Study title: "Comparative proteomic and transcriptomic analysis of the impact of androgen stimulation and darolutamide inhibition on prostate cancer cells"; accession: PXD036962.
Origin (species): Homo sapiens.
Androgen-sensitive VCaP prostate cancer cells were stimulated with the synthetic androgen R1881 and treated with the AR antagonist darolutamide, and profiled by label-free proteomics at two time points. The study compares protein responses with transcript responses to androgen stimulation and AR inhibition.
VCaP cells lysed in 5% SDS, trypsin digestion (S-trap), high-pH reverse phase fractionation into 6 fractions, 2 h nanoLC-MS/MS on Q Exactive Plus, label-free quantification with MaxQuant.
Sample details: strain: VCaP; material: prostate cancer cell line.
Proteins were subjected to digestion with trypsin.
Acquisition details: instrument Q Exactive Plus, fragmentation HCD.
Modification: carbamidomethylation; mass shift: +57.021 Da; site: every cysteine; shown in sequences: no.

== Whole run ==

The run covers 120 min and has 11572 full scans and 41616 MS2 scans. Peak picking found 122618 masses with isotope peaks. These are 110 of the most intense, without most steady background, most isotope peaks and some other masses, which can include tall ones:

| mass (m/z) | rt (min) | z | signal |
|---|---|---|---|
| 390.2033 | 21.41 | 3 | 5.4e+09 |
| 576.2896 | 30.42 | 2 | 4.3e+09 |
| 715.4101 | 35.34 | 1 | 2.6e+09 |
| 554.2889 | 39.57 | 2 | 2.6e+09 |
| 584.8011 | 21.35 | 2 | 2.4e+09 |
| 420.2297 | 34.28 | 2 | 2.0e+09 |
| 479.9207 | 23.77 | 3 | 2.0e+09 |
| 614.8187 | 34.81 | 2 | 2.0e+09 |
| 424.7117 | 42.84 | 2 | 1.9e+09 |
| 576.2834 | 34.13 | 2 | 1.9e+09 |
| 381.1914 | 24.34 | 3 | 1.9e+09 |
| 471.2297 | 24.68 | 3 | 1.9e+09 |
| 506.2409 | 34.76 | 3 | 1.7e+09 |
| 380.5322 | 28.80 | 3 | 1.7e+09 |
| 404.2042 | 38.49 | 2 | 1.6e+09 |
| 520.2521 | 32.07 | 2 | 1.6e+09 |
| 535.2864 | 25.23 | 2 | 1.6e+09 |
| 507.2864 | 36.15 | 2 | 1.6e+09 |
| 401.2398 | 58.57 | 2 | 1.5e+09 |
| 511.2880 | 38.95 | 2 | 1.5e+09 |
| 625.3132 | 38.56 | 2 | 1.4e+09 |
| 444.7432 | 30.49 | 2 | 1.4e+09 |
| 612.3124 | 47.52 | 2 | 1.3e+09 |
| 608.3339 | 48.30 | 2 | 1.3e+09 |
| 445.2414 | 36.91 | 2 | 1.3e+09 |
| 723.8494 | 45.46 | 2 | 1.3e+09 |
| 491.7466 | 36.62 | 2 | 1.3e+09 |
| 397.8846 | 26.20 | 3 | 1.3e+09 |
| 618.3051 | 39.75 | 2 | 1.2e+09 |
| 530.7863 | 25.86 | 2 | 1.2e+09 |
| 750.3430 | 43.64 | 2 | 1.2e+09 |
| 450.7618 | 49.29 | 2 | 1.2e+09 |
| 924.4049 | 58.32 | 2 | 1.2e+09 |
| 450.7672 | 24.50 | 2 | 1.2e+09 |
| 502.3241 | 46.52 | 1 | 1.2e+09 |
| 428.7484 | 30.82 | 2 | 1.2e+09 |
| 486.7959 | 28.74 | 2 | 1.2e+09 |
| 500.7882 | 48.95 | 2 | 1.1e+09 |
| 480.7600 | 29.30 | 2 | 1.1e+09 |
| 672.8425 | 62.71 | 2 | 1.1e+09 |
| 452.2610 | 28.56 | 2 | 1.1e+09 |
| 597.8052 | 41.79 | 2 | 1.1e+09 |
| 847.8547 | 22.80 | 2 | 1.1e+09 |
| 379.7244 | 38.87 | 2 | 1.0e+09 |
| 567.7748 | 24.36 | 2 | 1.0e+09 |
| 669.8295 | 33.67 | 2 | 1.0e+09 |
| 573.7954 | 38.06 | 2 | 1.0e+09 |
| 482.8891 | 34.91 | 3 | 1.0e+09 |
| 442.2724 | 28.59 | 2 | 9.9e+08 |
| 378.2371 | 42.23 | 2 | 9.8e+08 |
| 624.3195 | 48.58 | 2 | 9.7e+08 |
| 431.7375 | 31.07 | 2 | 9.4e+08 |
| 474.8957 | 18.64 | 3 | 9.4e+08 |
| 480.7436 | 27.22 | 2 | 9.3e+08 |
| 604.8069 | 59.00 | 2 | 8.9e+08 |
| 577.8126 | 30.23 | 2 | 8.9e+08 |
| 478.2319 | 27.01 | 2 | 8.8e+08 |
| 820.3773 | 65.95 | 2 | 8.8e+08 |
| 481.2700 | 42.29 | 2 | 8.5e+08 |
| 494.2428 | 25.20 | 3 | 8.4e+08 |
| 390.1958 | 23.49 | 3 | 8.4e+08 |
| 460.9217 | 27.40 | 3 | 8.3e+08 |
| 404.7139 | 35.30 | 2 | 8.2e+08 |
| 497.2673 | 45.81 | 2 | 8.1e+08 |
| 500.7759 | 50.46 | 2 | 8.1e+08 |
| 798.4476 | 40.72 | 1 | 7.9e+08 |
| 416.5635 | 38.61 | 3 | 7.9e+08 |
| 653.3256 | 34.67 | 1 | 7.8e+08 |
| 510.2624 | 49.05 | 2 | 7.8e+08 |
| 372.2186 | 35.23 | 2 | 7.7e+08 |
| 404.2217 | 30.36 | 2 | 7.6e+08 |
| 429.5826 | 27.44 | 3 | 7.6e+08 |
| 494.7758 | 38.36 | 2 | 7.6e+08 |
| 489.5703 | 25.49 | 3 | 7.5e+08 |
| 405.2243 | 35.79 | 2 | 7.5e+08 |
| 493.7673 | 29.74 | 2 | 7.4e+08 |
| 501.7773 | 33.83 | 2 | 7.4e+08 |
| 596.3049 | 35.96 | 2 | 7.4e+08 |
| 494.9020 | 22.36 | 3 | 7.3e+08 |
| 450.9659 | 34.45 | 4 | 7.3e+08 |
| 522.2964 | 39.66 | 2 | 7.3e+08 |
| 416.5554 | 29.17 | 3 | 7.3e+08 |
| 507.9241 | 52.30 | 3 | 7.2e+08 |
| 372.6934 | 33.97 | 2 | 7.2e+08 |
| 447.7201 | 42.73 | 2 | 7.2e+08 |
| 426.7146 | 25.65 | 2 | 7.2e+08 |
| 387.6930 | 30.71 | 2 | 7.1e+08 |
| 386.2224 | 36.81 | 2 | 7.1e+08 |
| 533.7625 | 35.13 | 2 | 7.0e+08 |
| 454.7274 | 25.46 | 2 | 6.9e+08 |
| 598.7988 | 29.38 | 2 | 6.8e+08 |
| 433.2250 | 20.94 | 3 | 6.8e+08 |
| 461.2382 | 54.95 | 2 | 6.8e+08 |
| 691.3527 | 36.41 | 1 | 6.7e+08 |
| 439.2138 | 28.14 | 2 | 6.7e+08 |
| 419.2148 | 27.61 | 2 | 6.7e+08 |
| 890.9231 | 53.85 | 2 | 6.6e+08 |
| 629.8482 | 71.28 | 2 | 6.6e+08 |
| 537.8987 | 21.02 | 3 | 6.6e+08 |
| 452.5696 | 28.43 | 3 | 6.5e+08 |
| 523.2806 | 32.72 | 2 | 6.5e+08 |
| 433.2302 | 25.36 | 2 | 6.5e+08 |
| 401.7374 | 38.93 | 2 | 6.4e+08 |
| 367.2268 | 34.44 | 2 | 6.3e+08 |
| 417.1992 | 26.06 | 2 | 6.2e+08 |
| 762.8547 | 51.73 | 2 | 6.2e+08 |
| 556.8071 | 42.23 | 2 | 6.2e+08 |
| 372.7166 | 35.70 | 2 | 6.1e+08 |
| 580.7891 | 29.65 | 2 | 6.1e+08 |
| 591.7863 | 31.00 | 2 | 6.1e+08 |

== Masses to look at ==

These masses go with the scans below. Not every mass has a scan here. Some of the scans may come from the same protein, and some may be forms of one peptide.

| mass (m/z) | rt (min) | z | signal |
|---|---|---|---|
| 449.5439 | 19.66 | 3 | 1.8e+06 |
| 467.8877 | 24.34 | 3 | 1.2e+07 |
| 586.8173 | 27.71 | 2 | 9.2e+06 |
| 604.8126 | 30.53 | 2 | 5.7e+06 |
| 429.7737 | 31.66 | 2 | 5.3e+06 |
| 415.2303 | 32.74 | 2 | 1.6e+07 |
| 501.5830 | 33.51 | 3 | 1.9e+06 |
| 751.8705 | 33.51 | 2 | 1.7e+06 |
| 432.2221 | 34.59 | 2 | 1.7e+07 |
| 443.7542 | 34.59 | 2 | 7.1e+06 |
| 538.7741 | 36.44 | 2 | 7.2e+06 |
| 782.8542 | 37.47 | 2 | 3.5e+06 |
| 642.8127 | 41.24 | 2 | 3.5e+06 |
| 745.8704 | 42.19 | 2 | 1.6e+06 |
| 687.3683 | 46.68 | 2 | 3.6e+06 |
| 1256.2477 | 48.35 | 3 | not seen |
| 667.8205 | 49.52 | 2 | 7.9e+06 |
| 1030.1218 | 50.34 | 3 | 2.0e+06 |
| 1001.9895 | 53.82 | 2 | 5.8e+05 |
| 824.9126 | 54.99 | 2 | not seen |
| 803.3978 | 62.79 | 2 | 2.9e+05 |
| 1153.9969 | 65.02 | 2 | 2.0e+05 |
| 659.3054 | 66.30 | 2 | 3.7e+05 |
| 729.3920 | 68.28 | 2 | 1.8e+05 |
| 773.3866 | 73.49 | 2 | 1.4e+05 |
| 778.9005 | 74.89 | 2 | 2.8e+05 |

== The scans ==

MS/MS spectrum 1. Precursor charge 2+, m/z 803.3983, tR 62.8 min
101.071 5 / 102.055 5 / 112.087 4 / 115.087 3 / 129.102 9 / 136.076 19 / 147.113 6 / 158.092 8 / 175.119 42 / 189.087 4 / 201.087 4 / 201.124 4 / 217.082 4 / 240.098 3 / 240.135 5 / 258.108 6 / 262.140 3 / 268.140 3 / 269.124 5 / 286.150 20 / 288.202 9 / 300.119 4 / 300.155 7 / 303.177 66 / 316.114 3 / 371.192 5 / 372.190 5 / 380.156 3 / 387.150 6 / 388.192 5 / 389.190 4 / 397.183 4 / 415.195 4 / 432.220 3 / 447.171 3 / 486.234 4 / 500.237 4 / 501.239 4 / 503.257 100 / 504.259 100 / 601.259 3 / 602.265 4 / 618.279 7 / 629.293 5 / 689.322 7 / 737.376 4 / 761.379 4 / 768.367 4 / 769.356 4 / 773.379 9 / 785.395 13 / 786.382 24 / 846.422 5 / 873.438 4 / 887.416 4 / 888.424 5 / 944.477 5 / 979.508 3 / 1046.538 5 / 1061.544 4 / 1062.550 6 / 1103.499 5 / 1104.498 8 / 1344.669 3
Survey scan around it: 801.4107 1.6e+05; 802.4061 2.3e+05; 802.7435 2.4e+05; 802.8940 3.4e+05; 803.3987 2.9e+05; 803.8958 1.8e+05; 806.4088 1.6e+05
Identified fragments: none
Interpretation: not identified

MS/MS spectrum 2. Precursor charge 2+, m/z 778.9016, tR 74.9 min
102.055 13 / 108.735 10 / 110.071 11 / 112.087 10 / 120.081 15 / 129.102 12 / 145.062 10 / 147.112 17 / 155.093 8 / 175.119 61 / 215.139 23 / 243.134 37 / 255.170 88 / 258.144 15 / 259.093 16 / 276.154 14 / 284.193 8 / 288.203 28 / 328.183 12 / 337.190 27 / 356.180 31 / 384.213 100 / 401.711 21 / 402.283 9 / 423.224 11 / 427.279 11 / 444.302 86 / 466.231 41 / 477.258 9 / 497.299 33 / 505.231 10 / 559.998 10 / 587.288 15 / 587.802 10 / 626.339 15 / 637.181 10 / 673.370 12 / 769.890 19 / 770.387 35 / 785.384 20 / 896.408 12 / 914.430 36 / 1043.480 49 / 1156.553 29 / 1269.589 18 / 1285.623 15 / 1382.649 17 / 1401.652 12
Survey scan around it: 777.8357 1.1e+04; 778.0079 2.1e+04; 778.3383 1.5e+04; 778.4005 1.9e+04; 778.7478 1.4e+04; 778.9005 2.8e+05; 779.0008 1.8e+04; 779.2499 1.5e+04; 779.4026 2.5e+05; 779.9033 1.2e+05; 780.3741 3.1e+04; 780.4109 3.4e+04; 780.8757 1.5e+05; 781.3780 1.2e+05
Identified fragments: 102.055 immonium E; 112.087 immonium R-NH3; 175.119 y1; 215.139 int. LE-CO; 243.134 int. LE; 255.170 b2; 259.093 int. EE; 288.203 y2; 384.213 b3; 401.711 y6^2; 427.279 y3-NH3; 444.302 y3; 466.231 y7^2; 497.299 b4; 626.339 b5; 673.370 y5; 769.890 precursor-H2O^2; 770.387 precursor-NH3^2; 785.384 y6-NH3; 914.430 y7-NH3; 1043.480 y8-NH3; 1156.553 y9-NH3; 1269.589 b10
Interpretation: (fo)-ILELEEENDRLR (90%)

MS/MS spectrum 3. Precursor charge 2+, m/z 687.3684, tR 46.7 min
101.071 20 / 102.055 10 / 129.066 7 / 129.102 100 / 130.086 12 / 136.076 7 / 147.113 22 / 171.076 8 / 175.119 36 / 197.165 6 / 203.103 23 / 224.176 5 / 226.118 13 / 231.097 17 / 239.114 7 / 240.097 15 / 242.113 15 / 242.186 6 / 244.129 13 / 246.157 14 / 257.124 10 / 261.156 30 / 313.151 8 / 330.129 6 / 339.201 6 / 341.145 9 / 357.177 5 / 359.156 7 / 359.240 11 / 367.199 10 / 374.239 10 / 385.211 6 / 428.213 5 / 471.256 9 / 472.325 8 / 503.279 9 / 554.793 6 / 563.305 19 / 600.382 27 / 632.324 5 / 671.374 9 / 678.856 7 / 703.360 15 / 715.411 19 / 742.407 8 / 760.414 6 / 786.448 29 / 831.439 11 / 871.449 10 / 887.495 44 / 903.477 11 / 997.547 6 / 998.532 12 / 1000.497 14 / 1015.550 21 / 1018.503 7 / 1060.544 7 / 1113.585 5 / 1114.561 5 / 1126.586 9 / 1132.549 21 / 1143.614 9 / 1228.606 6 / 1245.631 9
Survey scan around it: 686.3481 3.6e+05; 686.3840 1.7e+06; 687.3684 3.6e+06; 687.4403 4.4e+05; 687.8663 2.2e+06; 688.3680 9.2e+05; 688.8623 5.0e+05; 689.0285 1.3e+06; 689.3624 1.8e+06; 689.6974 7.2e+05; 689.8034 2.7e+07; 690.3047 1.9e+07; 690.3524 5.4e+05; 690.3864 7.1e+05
Identified fragments: 102.055 immonium E; 129.102 y1-H2O; 130.086 y1-NH3; 147.113 y1; 224.176 b2-H2O; 242.186 b2; 244.129 y2-NH3; 261.156 y2; 330.129 int. AEE; 339.201 b3-NH3; 357.177 int. ELN; 374.239 y3; 471.256 b4; 503.279 y4; 632.324 y5; 671.374 b6; 678.856 precursor-NH3^2; 703.360 y6; 742.407 b7; 871.449 b8; 903.477 y8; 1000.497 b9; 1018.503 y9; 1113.585 b10; 1132.549 y10; 1228.606 y11-NH3; 1245.631 y11
Interpretation: KLNDSIAEELNK (99%)
Probable second peptide in the scan: TEQQTADQLLAR, charge 2, m/z 687.35; its peaks: 175.119 y1; 231.097 b2; 246.157 y2; 359.156 b3; 359.240 y3; 472.325 y4; 600.382 y5; 715.411 y6; 786.448 y7; 887.495 y8; 1015.550 y9; 1143.614 y10

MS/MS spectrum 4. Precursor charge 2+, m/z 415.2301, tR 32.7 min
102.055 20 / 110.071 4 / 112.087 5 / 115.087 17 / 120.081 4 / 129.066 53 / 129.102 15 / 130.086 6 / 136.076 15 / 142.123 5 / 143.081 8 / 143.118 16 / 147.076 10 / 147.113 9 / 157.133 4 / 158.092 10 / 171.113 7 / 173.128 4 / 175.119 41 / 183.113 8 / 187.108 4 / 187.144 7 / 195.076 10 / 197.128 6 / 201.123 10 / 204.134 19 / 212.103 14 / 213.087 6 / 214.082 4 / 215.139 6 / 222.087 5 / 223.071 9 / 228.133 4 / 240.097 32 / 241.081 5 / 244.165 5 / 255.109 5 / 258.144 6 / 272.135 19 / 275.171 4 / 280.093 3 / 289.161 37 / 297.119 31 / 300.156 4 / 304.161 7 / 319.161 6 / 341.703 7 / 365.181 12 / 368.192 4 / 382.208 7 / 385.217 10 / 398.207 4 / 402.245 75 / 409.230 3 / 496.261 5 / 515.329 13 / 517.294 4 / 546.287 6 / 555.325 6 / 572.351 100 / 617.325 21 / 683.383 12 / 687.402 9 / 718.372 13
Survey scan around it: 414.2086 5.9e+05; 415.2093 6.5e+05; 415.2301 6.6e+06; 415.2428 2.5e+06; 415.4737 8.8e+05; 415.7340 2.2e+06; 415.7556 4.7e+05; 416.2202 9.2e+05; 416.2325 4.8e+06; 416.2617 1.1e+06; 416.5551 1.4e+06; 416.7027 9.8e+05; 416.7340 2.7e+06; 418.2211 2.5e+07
Identified fragments: 102.055 a1; 112.087 immonium R-NH3; 143.118 int. GL-CO; 158.092 y1-NH3; 171.113 int. GL; 175.119 y1; 228.133 int. LN; 240.097 b2-H2O; 241.081 b2-NH3; 272.135 y2-NH3; 289.161 y2; 297.119 b3-H2O; 385.217 y3-NH3; 402.245 y3; 515.329 y4; 555.325 y5-NH3; 572.351 y5; 683.383 y6-NH3
Interpretation: EQGLLNR (99%)

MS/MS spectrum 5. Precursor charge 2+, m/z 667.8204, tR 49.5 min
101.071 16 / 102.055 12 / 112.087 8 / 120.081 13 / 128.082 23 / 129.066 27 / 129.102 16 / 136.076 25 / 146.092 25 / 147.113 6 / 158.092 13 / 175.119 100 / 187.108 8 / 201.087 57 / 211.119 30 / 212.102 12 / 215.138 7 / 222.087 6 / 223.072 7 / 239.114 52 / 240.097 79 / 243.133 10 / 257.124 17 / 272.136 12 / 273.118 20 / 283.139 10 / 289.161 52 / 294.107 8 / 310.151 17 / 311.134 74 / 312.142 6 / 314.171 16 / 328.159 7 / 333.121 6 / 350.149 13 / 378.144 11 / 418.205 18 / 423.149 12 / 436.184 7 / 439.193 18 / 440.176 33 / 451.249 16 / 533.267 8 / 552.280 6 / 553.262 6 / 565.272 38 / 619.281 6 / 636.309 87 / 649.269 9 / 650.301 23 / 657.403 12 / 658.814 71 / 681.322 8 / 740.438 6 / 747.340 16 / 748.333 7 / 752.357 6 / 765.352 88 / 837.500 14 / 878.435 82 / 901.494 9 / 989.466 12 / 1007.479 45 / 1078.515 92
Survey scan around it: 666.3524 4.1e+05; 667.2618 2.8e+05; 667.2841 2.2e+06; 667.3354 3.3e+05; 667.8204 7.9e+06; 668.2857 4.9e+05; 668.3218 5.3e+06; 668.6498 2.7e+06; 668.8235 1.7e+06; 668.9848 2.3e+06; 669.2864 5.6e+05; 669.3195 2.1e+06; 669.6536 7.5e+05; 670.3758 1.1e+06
Identified fragments: 101.071 a1; 102.055 immonium E; 112.087 immonium R-NH3; 120.081 immonium F; 158.092 y1-NH3; 175.119 y1; 201.087 int. AE; 215.138 int. EL-CO; 239.114 b2-H2O; 240.097 b2-NH3; 243.133 int. EL; 257.124 b2; 272.136 y2-NH3; 289.161 y2; 310.151 b3-H2O; 311.134 b3-NH3; 314.171 int. AEL; 328.159 b3; 418.205 y3; 439.193 b4-H2O; 440.176 b4-NH3; 552.280 b5-H2O; 553.262 b5-NH3; 565.272 y4; 619.281 y5-NH3; 636.309 y5; 658.814 precursor-H2O^2; 681.322 b6-H2O; 747.340 y6-H2O; 752.357 b7-H2O; 765.352 y6; 878.435 y7; 989.466 y8-H2O; 1007.479 y8; 1078.515 y9
Interpretation: QQAELEAFENR (99%)

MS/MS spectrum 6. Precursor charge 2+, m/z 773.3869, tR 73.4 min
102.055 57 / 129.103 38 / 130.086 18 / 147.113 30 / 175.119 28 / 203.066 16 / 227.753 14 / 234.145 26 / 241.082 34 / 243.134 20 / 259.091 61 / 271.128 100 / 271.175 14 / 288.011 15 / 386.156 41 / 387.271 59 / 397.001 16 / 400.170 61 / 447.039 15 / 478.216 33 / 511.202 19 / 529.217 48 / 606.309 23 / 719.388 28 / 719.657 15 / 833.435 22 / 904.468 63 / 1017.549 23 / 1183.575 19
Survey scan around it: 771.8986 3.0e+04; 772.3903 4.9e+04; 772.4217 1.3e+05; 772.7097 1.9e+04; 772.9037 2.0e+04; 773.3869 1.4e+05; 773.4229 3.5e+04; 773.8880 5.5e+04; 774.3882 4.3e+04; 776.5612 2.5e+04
Identified fragments: 102.055 immonium E; 129.103 y1-H2O; 130.086 y1-NH3; 147.113 y1; 234.145 y2; 241.082 int. EE-H2O; 243.134 a2; 259.091 int. EE; 271.128 b2; 400.170 b3; 478.216 y4; 511.202 b4-H2O; 529.217 b4; 606.309 y5; 719.388 y6; 833.435 y7; 904.468 y8; 1017.549 y9; 1183.575 b10
Interpretation: (fo)-LEEELANLKDESK (90%)

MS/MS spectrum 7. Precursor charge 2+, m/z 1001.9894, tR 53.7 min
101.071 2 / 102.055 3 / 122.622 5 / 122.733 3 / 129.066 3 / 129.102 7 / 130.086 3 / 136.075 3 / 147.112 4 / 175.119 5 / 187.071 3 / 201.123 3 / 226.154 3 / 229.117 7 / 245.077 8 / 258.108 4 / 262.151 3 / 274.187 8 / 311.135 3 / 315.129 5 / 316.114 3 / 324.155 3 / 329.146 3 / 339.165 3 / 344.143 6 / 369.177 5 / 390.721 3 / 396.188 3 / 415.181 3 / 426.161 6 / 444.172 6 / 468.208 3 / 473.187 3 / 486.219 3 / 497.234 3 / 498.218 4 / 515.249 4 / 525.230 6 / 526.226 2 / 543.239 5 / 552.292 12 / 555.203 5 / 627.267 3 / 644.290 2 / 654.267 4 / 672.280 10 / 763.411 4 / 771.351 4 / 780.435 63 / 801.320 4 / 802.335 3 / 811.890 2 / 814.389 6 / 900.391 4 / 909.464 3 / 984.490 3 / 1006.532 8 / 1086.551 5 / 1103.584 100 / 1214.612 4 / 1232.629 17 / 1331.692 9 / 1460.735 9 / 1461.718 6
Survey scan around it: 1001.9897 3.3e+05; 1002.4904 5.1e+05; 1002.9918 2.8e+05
Identified fragments: 101.071 a2; 102.055 immonium E; 129.066 b2; 175.119 y1; 187.071 int. AD; 201.123 int. EV-CO; 229.117 int. EV; 245.077 int. DE; 258.108 int. AAD; 262.151 y2; 315.129 b4; 316.114 int. ADE; 324.155 int. EPP; 344.143 int. DEV; 415.181 int. ADEV; 426.161 b5-H2O; 444.172 b5; 473.187 int. DEVE; 515.249 a6; 525.230 b6-H2O; 543.239 b6; 552.292 y11^2; 644.290 a7; 654.267 b7-H2O; 672.280 b7; 763.411 y8-NH3; 771.351 b8; 780.435 y8; 900.391 b9; 1006.532 y10; 1086.551 y11-NH3; 1103.584 y11; 1214.612 y12-H2O; 1232.629 y12; 1331.692 y13; 1460.735 y14
Interpretation: GAADEVEVEPPEPPGPVASR (99%)

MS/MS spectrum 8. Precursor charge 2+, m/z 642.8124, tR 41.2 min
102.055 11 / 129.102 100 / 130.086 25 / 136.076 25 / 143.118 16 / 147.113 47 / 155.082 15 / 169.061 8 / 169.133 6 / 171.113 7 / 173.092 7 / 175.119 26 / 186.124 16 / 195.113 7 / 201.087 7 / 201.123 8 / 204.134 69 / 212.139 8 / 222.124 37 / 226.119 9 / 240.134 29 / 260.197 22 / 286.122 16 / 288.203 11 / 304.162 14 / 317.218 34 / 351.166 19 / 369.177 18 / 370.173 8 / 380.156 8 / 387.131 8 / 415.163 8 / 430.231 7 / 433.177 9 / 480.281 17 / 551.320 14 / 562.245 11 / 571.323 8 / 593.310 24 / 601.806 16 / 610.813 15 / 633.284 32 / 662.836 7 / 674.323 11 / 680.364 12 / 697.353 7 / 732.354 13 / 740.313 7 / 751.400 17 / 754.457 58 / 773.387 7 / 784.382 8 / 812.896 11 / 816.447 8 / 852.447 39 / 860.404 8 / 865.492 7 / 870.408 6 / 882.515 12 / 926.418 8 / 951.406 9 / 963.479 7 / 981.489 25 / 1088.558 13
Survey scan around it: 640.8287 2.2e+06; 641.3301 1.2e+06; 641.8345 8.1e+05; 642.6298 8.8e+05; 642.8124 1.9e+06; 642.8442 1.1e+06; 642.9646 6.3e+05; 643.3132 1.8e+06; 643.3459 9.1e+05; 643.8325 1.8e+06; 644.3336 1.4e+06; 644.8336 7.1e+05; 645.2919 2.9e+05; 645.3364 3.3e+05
Identified fragments: 102.055 immonium E; 129.102 y1-H2O; 130.086 y1-NH3; 136.076 immonium Y; 147.113 y1; 186.124 y2-H2O; 204.134 y2; 240.134 b2-CH4SO; 286.122 b2-H2O; 317.218 y3; 369.177 b3-CH4SO; 415.163 b3-H2O; 430.231 int. KETA; 433.177 b3; 480.281 y4; 551.320 y5; 610.813 precursor-CH4SO^2; 680.364 y6; 751.400 y7; 852.447 y8; 963.479 y9-H2O; 981.489 y9
Interpretation: (fo)-M(ox)KETAEAYLGK (85%)

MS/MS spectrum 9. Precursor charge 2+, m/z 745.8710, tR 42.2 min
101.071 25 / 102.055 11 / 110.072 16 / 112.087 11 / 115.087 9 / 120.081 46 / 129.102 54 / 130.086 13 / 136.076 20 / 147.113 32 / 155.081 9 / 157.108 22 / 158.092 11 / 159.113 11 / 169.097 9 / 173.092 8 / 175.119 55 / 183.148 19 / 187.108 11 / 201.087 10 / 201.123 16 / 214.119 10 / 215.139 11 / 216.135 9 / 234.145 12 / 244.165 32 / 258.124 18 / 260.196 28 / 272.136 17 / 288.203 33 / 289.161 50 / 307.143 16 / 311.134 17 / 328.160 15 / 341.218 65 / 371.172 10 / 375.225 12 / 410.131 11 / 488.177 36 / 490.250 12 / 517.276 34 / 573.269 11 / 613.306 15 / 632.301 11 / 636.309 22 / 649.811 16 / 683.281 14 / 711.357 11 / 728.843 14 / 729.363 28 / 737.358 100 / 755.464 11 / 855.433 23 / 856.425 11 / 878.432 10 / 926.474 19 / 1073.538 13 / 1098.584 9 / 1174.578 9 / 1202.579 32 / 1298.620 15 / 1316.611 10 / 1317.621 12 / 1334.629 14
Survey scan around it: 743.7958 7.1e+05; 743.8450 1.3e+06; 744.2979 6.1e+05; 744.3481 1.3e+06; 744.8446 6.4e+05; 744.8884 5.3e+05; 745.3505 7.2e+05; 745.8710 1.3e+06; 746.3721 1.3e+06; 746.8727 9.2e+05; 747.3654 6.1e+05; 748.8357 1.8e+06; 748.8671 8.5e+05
Relative to scan 5, this peptide measures about 156.10 Da heavier. Recurring here: that scan's y1, y2, y5 and y7.
Identified fragments: 101.071 immonium Q; 102.055 immonium E; 112.087 immonium R-NH3; 120.081 immonium F; 157.108 y1-H2O; 158.092 y1-NH3; 175.119 y1; 272.136 y2-NH3; 289.161 y2; 328.160 int. QQA; 613.306 b5; 636.309 y5; 649.811 b11-H2O^2; 737.358 precursor-NH3^2; 855.433 b7; 878.432 y7; 926.474 b8; 1073.538 b9; 1174.578 a10; 1202.579 b10; 1298.620 b11-H2O; 1316.611 b11; 1317.621 y11-NH3; 1334.629 y11
Interpretation: RQQAELEAFENR (99%)

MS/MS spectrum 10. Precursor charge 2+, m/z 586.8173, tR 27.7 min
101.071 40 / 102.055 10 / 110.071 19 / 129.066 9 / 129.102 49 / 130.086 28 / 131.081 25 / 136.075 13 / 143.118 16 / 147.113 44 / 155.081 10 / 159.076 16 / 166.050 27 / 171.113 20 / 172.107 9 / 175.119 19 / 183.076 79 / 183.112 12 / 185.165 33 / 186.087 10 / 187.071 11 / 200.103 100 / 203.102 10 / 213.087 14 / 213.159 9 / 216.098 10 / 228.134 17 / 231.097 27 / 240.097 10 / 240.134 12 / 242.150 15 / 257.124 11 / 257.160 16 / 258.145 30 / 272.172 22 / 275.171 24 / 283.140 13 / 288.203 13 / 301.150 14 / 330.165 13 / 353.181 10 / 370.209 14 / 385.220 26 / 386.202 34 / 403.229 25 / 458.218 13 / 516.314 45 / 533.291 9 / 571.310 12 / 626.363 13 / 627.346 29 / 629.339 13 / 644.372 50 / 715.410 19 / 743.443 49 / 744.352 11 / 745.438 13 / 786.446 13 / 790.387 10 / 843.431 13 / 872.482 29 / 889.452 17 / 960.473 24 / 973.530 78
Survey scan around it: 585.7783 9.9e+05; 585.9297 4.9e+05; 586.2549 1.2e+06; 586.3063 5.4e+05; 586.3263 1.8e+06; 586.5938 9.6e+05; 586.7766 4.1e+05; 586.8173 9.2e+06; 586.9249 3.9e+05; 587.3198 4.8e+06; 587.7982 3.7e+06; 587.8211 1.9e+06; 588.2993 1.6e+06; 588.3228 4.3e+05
Identified fragments: 101.071 immonium Q; 102.055 immonium E; 129.102 y1-H2O; 130.086 y1-NH3; 147.113 y1; 172.107 a2; 183.076 b2-NH3; 200.103 b2; 203.102 int. TE-CO; 213.087 int. TE-H2O; 228.134 int. VQ; 231.097 int. TE; 242.150 int. QL; 257.124 int. QQ; 257.160 y2-H2O; 258.145 y2-NH3; 275.171 y2; 283.140 b3-H2O; 301.150 b3; 330.165 int. TEV; 370.209 int. QLQ; 385.220 y3-H2O; 386.202 y3-NH3; 403.229 y3; 516.314 y4; 627.346 y5-NH3; 644.372 y5; 743.443 y6; 872.482 y7; 973.530 y8
Interpretation: AQTEVQLQQK (99%)

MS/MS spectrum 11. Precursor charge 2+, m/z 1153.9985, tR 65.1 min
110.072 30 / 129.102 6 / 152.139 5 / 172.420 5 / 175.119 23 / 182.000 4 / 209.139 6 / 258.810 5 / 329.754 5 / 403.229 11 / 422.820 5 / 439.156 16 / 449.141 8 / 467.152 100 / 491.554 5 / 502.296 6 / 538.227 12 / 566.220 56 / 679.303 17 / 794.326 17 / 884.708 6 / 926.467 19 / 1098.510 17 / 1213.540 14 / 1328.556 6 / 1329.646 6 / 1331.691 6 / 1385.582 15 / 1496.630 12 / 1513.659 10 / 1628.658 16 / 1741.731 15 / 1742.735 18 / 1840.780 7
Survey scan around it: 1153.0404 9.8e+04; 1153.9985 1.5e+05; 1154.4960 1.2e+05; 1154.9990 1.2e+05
Identified fragments: 110.072 immonium H; 175.119 y1; 403.229 y3; 439.156 a4; 449.141 b4-H2O; 467.152 b4; 502.296 y4; 566.220 b5; 679.303 b6; 794.326 b7; 926.467 y7; 1098.510 y9; 1213.540 y10; 1328.556 y11; 1385.582 y12; 1496.630 y13-NH3; 1513.659 y13; 1628.658 y14; 1741.731 y15; 1742.735 y15 13C
Interpretation: (fo)-DGEHVIDQGDDGDNFYVIDR (90%)

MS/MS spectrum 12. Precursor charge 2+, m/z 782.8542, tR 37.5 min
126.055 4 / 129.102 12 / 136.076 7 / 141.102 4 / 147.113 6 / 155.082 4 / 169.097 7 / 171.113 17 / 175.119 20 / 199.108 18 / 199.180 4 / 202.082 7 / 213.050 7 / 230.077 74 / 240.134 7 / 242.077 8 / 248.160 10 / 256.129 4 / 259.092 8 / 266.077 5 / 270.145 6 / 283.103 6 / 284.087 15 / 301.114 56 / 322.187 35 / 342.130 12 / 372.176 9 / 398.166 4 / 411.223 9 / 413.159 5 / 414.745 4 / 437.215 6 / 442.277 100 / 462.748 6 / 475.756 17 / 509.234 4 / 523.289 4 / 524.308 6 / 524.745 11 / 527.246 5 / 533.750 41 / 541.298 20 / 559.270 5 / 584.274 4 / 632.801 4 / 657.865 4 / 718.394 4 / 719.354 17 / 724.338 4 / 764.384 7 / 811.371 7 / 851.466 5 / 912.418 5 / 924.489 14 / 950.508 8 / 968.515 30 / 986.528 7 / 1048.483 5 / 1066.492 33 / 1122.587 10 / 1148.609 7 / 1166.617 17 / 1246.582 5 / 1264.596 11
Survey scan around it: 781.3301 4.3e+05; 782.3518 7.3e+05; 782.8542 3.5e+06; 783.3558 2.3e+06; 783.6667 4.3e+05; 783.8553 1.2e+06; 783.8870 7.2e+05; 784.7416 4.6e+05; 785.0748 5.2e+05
Identified fragments: 141.102 int. AP-CO; 155.082 int. PG; 169.097 int. AP; 171.113 int. GL; 175.119 y1; 199.108 int. PT; 202.082 a2; 213.050 b2-NH3; 230.077 b2; 256.129 int. TPG; 270.145 int. APT; 283.103 b3-H2O; 284.087 b3-NH3; 301.114 b3; 398.166 b4; 442.277 y4; 524.745 y10-H2O^2; 533.750 y10^2; 584.274 y11^2; 632.801 y12^2; 724.338 y6; 811.371 y7; 912.418 y8; 968.515 y10-H3PO4; 1048.483 y10-H2O; 1066.492 y10; 1166.617 y12-H3PO4; 1246.582 y12-H2O; 1264.596 y12
Interpretation: NDAPTPGTSTT(ph)PGLR (75%) / NDAPTPGTST(ph)TPGLR (15%)
Localization is not certain.

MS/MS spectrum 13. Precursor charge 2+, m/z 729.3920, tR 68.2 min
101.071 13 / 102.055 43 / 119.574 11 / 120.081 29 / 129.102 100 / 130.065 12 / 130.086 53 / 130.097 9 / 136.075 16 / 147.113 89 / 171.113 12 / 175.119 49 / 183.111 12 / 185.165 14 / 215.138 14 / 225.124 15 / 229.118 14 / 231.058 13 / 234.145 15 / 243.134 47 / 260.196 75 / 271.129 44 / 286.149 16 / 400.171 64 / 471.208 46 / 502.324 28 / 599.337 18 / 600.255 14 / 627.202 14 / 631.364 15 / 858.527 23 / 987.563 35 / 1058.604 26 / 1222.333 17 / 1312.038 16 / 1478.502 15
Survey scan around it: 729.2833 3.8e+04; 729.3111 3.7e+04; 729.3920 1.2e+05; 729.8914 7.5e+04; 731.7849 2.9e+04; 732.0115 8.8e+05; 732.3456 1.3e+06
Identified fragments: 102.055 immonium E; 129.102 y1-H2O; 130.086 y1-NH3; 147.113 y1; 229.118 int. VE; 243.134 a2; 260.196 y2; 271.129 b2; 400.171 b3; 471.208 b4; 502.324 y4; 600.255 b5; 631.364 y5; 858.527 y7; 987.563 y8; 1058.604 y9
Interpretation: (fo)-EIEAEKVELELK (90%)

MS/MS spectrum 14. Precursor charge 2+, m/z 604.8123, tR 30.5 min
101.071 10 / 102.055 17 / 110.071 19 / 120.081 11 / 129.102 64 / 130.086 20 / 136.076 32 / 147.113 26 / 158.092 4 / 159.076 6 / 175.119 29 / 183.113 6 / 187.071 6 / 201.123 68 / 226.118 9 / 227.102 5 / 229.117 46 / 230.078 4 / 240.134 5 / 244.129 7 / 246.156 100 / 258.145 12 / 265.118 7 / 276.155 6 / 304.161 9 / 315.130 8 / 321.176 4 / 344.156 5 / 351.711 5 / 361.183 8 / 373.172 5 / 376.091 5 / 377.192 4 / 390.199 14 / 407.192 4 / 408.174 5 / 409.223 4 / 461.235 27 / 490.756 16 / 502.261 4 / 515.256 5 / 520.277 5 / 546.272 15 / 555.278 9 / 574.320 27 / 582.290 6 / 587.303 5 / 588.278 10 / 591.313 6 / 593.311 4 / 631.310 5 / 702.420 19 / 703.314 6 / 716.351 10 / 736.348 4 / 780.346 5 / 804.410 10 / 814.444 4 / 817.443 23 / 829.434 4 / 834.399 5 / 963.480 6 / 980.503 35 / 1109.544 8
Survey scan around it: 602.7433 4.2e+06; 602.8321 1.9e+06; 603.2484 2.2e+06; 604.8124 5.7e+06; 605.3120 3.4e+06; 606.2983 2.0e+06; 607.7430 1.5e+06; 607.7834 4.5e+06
Identified fragments: 102.055 immonium E; 129.102 y1-H2O; 130.086 y1-NH3; 136.076 immonium Y; 147.113 y1; 201.123 a2; 229.117 b2; 244.129 int. DK; 258.145 y2-H2O; 276.155 y2; 315.130 int. ANE; 351.711 y6^2; 373.172 y3-NH3; 390.199 y3; 407.192 int. YDK; 409.223 y7^2; 461.235 y4; 490.756 y8^2; 520.277 int. YDKL; 546.272 y9-H2O^2; 555.278 y9^2; 574.320 y5; 702.420 y6; 817.443 y7; 963.480 y8-NH3; 980.503 y8; 1109.544 y9
Interpretation: VEYDKLANEK (99%)

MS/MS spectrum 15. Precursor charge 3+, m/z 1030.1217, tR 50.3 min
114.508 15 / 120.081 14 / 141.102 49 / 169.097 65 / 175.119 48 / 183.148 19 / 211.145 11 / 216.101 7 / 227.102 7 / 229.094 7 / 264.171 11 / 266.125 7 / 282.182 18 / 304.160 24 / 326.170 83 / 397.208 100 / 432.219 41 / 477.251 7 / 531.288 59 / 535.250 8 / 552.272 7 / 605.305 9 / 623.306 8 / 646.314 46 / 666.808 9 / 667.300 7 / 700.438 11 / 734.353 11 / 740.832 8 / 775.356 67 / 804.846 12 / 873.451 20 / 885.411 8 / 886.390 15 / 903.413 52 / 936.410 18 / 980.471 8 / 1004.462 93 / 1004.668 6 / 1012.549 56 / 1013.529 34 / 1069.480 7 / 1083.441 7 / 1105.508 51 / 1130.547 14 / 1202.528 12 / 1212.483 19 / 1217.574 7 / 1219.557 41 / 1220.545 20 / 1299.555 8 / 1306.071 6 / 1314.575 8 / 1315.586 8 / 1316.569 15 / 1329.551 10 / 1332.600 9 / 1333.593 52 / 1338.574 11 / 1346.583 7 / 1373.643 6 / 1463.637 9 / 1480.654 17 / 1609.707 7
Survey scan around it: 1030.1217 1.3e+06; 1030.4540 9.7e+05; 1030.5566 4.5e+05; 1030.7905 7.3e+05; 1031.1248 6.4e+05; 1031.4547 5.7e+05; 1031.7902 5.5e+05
Identified fragments: 120.081 immonium F; 141.102 a2; 169.097 b2; 175.119 y1; 183.148 int. PL-CO; 211.145 int. PL; 227.102 int. PE; 229.094 int. NN; 264.171 b3-H2O; 266.125 int. HQ; 282.182 b3; 304.160 y2; 326.170 int. PLD; 397.208 b4; 432.219 y3; 531.288 y4; 605.305 int. PELHQ; 623.306 b6; 646.314 y5; 666.808 b12^2; 667.300 y11^2; 740.832 y12^2; 775.356 y6; 804.846 b14^2; 873.451 b8; 885.411 y7-H2O; 886.390 y7-NH3; 903.413 y7; 1004.462 y8; 1105.508 y9; 1130.547 b10; 1202.528 y10-NH3; 1217.574 b11; 1219.557 y10; 1314.575 y22-CH4SO^2; 1315.586 b12-NH3; 1316.569 y11-NH3; 1332.600 b12; 1333.593 y11; 1346.583 y22^2; 1463.637 y12-NH3; 1480.654 y12; 1609.707 y13
Interpretation: APLDPELHQESDM(ox)EFNNTTQEDVQER (99%)

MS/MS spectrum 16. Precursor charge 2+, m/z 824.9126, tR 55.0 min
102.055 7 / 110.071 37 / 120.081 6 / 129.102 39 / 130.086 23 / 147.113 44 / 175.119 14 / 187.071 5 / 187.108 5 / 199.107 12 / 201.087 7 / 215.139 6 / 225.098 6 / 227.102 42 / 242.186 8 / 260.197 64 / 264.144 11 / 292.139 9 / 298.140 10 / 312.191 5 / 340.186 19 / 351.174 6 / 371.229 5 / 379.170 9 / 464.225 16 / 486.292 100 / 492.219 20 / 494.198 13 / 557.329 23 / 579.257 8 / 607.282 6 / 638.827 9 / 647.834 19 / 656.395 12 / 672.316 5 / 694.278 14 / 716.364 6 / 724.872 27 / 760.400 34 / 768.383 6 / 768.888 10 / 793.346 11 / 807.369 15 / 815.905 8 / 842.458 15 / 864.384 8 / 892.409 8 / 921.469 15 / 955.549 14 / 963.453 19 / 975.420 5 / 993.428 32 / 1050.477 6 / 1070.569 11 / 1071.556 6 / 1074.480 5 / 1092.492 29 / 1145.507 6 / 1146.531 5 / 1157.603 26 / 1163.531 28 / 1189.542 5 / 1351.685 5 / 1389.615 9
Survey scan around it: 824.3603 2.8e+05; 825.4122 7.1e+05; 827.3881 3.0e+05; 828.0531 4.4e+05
Identified fragments: 102.055 immonium E; 110.071 immonium H; 129.102 y1-H2O; 130.086 y1-NH3; 147.113 y1; 187.071 int. GE; 199.107 int. PE-CO; 201.087 b2; 225.098 int. HS; 227.102 int. PE; 242.186 y2-H2O; 260.197 y2; 292.139 int. PGH; 298.140 b3; 340.186 int. PEI; 371.229 y3-H2O; 379.170 int. SPGH; 464.225 a5; 486.292 y4; 492.219 b5; 494.198 int. PGHSD; 557.329 y5; 579.257 b6; 607.282 int. PGHSDL; 638.827 y12-H2O^2; 647.834 y12^2; 656.395 y6; 694.278 b7; 716.364 y14-NH3^2; 724.872 y14^2; 768.383 y15^2; 768.888 y15^2 13C; 807.369 b8; 815.905 precursor-H2O^2; 842.458 y8; 864.384 b9; 955.549 y9; 975.420 b10-H2O; 993.428 b10; 1070.569 y10; 1074.480 b11-H2O; 1092.492 b11; 1157.603 y11; 1163.531 b12; 1351.685 y13; 1389.615 b14
Interpretation: (ac)-ASPGHSDLGEVAPEIK (99%)

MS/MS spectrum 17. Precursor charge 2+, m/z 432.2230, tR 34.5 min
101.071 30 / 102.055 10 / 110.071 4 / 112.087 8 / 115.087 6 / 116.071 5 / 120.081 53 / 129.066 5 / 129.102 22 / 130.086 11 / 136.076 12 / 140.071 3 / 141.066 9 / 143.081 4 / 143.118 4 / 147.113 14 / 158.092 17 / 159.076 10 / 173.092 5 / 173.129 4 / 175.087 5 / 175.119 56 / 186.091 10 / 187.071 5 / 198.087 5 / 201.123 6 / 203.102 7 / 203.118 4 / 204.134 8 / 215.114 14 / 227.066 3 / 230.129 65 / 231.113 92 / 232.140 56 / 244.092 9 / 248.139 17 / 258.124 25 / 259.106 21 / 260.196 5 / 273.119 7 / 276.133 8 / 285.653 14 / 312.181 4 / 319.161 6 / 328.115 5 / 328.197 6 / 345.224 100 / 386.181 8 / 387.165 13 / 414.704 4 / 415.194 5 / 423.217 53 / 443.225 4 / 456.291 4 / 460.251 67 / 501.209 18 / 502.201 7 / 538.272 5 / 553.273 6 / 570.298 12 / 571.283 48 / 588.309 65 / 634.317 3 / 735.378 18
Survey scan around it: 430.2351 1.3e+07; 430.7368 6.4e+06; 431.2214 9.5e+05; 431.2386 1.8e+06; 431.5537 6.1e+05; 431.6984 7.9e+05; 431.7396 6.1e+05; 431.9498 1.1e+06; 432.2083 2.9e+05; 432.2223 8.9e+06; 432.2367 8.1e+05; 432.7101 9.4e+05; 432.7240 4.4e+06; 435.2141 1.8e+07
Identified fragments: 101.071 a1; 112.087 immonium R-NH3; 120.081 immonium F; 158.092 y1-NH3; 175.119 y1; 215.114 y2-NH3; 232.140 y2; 244.092 int. QD; 248.139 a2; 258.124 b2-H2O; 259.106 b2-NH3; 276.133 b2; 285.653 y5-H2O^2; 328.197 y3-NH3; 345.224 y3; 386.181 b3-H2O; 387.165 b3-NH3; 423.217 precursor-H2O^2; 443.225 y4-NH3; 460.251 y4; 501.209 b4-H2O; 570.298 y5-H2O; 571.283 y5-NH3; 588.309 y5; 735.378 y6
Interpretation: QFQDLGR (99%)

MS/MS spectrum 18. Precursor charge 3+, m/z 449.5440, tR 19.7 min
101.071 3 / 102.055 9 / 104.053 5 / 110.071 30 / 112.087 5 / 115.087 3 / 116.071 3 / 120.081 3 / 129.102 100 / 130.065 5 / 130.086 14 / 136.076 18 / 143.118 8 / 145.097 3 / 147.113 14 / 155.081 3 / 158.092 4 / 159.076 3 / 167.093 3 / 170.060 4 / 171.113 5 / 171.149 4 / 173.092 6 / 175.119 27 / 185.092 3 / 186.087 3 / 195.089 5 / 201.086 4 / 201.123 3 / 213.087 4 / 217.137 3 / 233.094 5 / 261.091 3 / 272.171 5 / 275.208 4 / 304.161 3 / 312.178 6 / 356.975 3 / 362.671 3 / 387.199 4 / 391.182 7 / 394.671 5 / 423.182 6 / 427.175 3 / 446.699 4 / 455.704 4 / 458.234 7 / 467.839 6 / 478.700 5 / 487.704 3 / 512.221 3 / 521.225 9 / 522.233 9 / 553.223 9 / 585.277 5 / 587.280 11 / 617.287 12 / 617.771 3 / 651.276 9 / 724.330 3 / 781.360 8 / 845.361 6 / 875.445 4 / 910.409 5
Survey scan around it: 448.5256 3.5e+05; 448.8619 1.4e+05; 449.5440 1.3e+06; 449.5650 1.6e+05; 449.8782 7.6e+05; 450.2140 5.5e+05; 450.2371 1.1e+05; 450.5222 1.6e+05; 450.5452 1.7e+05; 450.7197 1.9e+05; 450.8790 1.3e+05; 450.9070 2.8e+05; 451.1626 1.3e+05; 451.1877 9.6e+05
Identified fragments: 102.055 immonium E; 104.053 immonium M; 110.071 immonium H; 112.087 immonium R-NH3; 158.092 y1-NH3; 175.119 y1; 304.161 y2; 362.671 y6-CH4SO^2; 387.199 y3-CH4SO; 391.182 y7-CH4SO^2; 394.671 y6^2; 423.182 y7^2; 455.704 y8-CH4SO^2; 458.234 y4-CH4SO; 478.700 y8-H2O^2; 487.704 y8^2; 521.225 y9-CH4SO^2; 522.233 y4; 553.223 y9^2; 587.280 y5-CH4SO; 651.276 y5; 781.360 y7-CH4SO; 845.361 y7
Interpretation: LKMEGHEAM(ox)ER (99%)

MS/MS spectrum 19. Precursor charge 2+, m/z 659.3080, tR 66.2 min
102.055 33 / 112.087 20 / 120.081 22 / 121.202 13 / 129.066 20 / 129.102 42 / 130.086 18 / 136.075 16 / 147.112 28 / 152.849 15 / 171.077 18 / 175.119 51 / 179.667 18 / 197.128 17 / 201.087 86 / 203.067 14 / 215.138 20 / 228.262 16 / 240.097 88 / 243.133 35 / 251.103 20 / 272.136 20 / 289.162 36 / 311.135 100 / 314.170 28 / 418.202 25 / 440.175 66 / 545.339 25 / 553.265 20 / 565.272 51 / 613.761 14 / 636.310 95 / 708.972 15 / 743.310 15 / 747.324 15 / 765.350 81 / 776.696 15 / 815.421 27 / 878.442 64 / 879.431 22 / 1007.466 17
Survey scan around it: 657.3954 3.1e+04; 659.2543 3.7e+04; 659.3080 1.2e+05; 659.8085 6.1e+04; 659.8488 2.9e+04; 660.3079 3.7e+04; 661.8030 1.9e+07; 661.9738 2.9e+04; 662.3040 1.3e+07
Compared with scan 5, this peptide measures about 17.02 Da lighter. The peaks in common include scan 5's y1, y2, y3, y4, y5, y6, y7 and y8. Moved by the same mass: scan 5's b2 to 240.097, b3 to 311.135.
Identified fragments: 102.055 immonium E; 112.087 immonium R-NH3; 120.081 immonium F; 175.119 y1; 201.087 int. AE; 215.138 int. EL-CO; 240.097 b2; 243.133 int. EL; 272.136 y2-NH3; 289.162 y2; 311.135 b3; 314.170 int. AEL; 418.202 y3; 440.175 b4; 553.265 b5; 565.272 y4; 636.310 y5; 765.350 y6; 878.442 y7; 1007.466 y8
Interpretation: (pyro)-QQAELEAFENR (99%)

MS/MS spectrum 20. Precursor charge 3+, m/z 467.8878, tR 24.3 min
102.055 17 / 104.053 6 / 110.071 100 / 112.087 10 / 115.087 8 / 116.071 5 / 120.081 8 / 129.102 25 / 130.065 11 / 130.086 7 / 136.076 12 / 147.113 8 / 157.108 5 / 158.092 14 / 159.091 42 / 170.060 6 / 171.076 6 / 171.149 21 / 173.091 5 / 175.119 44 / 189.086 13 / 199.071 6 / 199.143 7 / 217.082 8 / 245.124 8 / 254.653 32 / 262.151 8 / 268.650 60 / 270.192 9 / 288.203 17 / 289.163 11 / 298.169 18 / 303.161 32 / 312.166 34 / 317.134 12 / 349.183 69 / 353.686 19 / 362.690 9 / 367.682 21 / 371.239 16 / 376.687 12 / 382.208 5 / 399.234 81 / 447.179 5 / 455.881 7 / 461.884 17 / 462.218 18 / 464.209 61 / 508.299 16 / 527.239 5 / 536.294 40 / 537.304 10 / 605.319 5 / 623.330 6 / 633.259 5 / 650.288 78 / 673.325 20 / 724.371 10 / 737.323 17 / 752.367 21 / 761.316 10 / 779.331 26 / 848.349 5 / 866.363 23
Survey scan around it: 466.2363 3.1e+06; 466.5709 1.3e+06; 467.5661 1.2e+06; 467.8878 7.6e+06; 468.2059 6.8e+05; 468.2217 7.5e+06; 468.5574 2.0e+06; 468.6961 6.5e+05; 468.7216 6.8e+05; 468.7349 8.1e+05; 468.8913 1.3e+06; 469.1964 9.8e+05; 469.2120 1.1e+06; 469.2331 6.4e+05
Identified fragments: 102.055 immonium E; 110.071 immonium H; 112.087 immonium R-NH3; 157.108 y1-H2O; 158.092 y1-NH3; 159.091 immonium W; 175.119 y1; 189.086 int. SE-CO; 199.071 int. SE-H2O; 217.082 int. SE; 245.124 y2-NH3; 262.151 y2; 268.650 b4^2; 270.192 b2; 303.161 b5-H2O^2; 312.166 b5^2; 317.134 y5-NH3^2; 349.183 y3; 367.682 b6-H2O^2; 371.239 a3; 376.687 b6^2; 382.208 b3-NH3; 399.234 b3; 447.179 y4-NH3; 461.884 precursor-H2O^3; 462.218 precursor-H2O^3 13C; 464.209 y4; 508.299 a4; 527.239 b8^2; 536.294 b4; 605.319 b5-H2O; 623.330 b5; 633.259 y5-NH3; 650.288 y5; 724.371 a6; 752.367 b6; 761.316 y6-H2O; 779.331 y6; 848.349 y7-H2O; 866.363 y7
Interpretation: RLEHSEWDSSR (99%)

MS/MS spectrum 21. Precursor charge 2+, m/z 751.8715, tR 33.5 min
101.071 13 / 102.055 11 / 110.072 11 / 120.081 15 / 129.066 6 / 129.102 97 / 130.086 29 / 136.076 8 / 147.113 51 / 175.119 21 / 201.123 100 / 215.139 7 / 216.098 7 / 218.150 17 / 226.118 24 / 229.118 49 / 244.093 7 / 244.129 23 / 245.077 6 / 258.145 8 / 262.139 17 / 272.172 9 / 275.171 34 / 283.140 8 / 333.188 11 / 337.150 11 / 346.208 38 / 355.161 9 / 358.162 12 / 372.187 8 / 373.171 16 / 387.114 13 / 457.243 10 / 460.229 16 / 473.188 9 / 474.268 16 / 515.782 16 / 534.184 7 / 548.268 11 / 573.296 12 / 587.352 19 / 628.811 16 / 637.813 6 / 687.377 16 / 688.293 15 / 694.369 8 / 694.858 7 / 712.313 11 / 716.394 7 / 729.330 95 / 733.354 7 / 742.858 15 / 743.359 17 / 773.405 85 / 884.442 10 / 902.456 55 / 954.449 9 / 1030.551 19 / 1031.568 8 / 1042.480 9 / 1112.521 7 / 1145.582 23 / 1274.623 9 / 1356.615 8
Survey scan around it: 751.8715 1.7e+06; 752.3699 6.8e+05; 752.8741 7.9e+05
Identified fragments: 101.071 immonium Q; 102.055 immonium E; 129.066 int. AG; 129.102 y1-H2O; 130.086 y1-NH3; 147.113 y1; 201.123 a2; 218.150 y2; 229.118 b2; 244.129 int. DK; 245.077 int. ED; 258.145 y3-NH3; 275.171 y3; 346.208 y4; 355.161 int. EDK-H2O; 358.162 b3; 373.171 int. EDK; 457.243 y5-NH3; 473.188 b4; 474.268 y5; 515.782 y10^2; 573.296 y11^2; 587.352 y6; 628.811 y12-H2O^2; 637.813 y12^2; 712.313 b6-H2O; 716.394 y7; 742.858 precursor-H2O^2; 743.359 precursor-NH3^2; 773.405 y8; 884.442 y9-H2O; 902.456 y9; 1030.551 y10; 1145.582 y11; 1274.623 y12; 1356.615 b13
Interpretation: DLEDKEGEIQAGAK (99%)

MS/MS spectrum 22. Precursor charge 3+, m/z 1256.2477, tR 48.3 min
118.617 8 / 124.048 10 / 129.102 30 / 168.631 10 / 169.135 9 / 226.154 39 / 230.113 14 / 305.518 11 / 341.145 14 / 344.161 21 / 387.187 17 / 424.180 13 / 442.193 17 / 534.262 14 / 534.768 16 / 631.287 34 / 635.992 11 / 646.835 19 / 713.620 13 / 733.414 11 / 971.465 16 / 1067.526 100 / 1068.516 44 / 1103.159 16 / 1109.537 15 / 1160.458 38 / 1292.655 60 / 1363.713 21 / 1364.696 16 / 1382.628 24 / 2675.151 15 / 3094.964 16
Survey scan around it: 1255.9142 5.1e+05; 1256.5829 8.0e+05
Identified fragments: 129.102 y1-H2O; 226.154 int. PK; 230.113 int. TQ; 341.145 b3-H2O; 344.161 int. PVM(ox); 387.187 y3-H2O; 442.193 b4-H2O; 534.262 y9^2; 534.768 y9^2 13C; 631.287 y5; 646.835 y11^2; 1067.526 y9; 1292.655 y11; 1363.713 y12
Interpretation: ETQTPVM(ox)AQPKEDEEEDDDVVAPKPPIEPEEEK with an M+2 precursor (60%)

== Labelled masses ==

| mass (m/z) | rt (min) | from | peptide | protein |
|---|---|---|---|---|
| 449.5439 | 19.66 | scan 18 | LKMEGHEAM(ox)ER | GATAD2B |
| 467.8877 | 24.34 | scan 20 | RLEHSEWDSSR | GOLGB1 |
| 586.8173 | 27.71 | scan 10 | AQTEVQLQQK | GOLGB1 |
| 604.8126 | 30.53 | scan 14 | VEYDKLANEK | TLE3 |
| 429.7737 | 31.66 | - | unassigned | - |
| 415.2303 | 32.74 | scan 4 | EQGLLNR | GOLGB1 (or a close relative) |
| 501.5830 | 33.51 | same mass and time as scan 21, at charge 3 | DLEDKEGEIQAGAK | DYNC1I2 |
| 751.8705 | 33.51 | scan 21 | DLEDKEGEIQAGAK | DYNC1I2 |
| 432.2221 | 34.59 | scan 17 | QFQDLGR | DDX23 |
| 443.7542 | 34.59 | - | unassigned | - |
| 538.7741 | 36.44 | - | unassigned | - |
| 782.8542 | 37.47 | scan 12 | NDAPTPGTSTT(ph)PGLR (site uncertain) | TLE3 |
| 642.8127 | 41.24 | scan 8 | (fo)-M(ox)KETAEAYLGK | HSPA5 |
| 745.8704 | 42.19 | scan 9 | RQQAELEAFENR | NFXL1 |
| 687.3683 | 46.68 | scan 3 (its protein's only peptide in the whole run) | KLNDSIAEELNK | POLR3H (rests on one peptide) |
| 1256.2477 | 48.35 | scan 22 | ETQTPVM(ox)AQPKEDEEEDDDVVAPKPPIEPEEEK with an M+2 precursor (uncertain) | DYNC1I2, if the peptide is right |
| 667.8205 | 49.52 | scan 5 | QQAELEAFENR | NFXL1 |
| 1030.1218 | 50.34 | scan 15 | APLDPELHQESDM(ox)EFNNTTQEDVQER | GOLGB1 |
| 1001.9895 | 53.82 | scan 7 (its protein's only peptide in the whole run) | GAADEVEVEPPEPPGPVASR | NFATC2IP (rests on one peptide) |
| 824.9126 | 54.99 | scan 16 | (ac)-ASPGHSDLGEVAPEIK | URGCP |
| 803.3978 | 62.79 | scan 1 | unassigned | - |
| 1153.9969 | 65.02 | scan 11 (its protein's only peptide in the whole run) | (fo)-DGEHVIDQGDDGDNFYVIDR | PRKAR2B (rests on one peptide) |
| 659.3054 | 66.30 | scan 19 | (pyro)-QQAELEAFENR | NFXL1 |
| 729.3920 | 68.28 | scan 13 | (fo)-EIEAEKVELELK | GOLGB1 |
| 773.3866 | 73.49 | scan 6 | (fo)-LEEELANLKDESK | GOLGB1 |
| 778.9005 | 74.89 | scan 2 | (fo)-ILELEEENDRLR | GOLGB1 |

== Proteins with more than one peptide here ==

- Scans 2, 4, 6, 10, 13, 15 and 20: 7 peptides of Golgin subfamily B member 1 (GOLGB1, Q14789). These scans cover residues 28-53, 1012-1024, 1313-1324, 1689-1700, 2268-2277, 2773-2779 and 3180-3190 of its 3259 residues. 1 of the peptides could also come from a close relative.
- Scans 5, 9 and 19: 2 peptides of NF-X1-type zinc finger protein NFXL1 (NFXL1, Q6ZNB6). These scans cover residues 852-863 of its 911 residues.
- Scans 12 and 14: 2 peptides of Transducin-like enhancer protein 3 (TLE3, Q04726). These scans cover residues 45-54 and 324-338 of its 772 residues.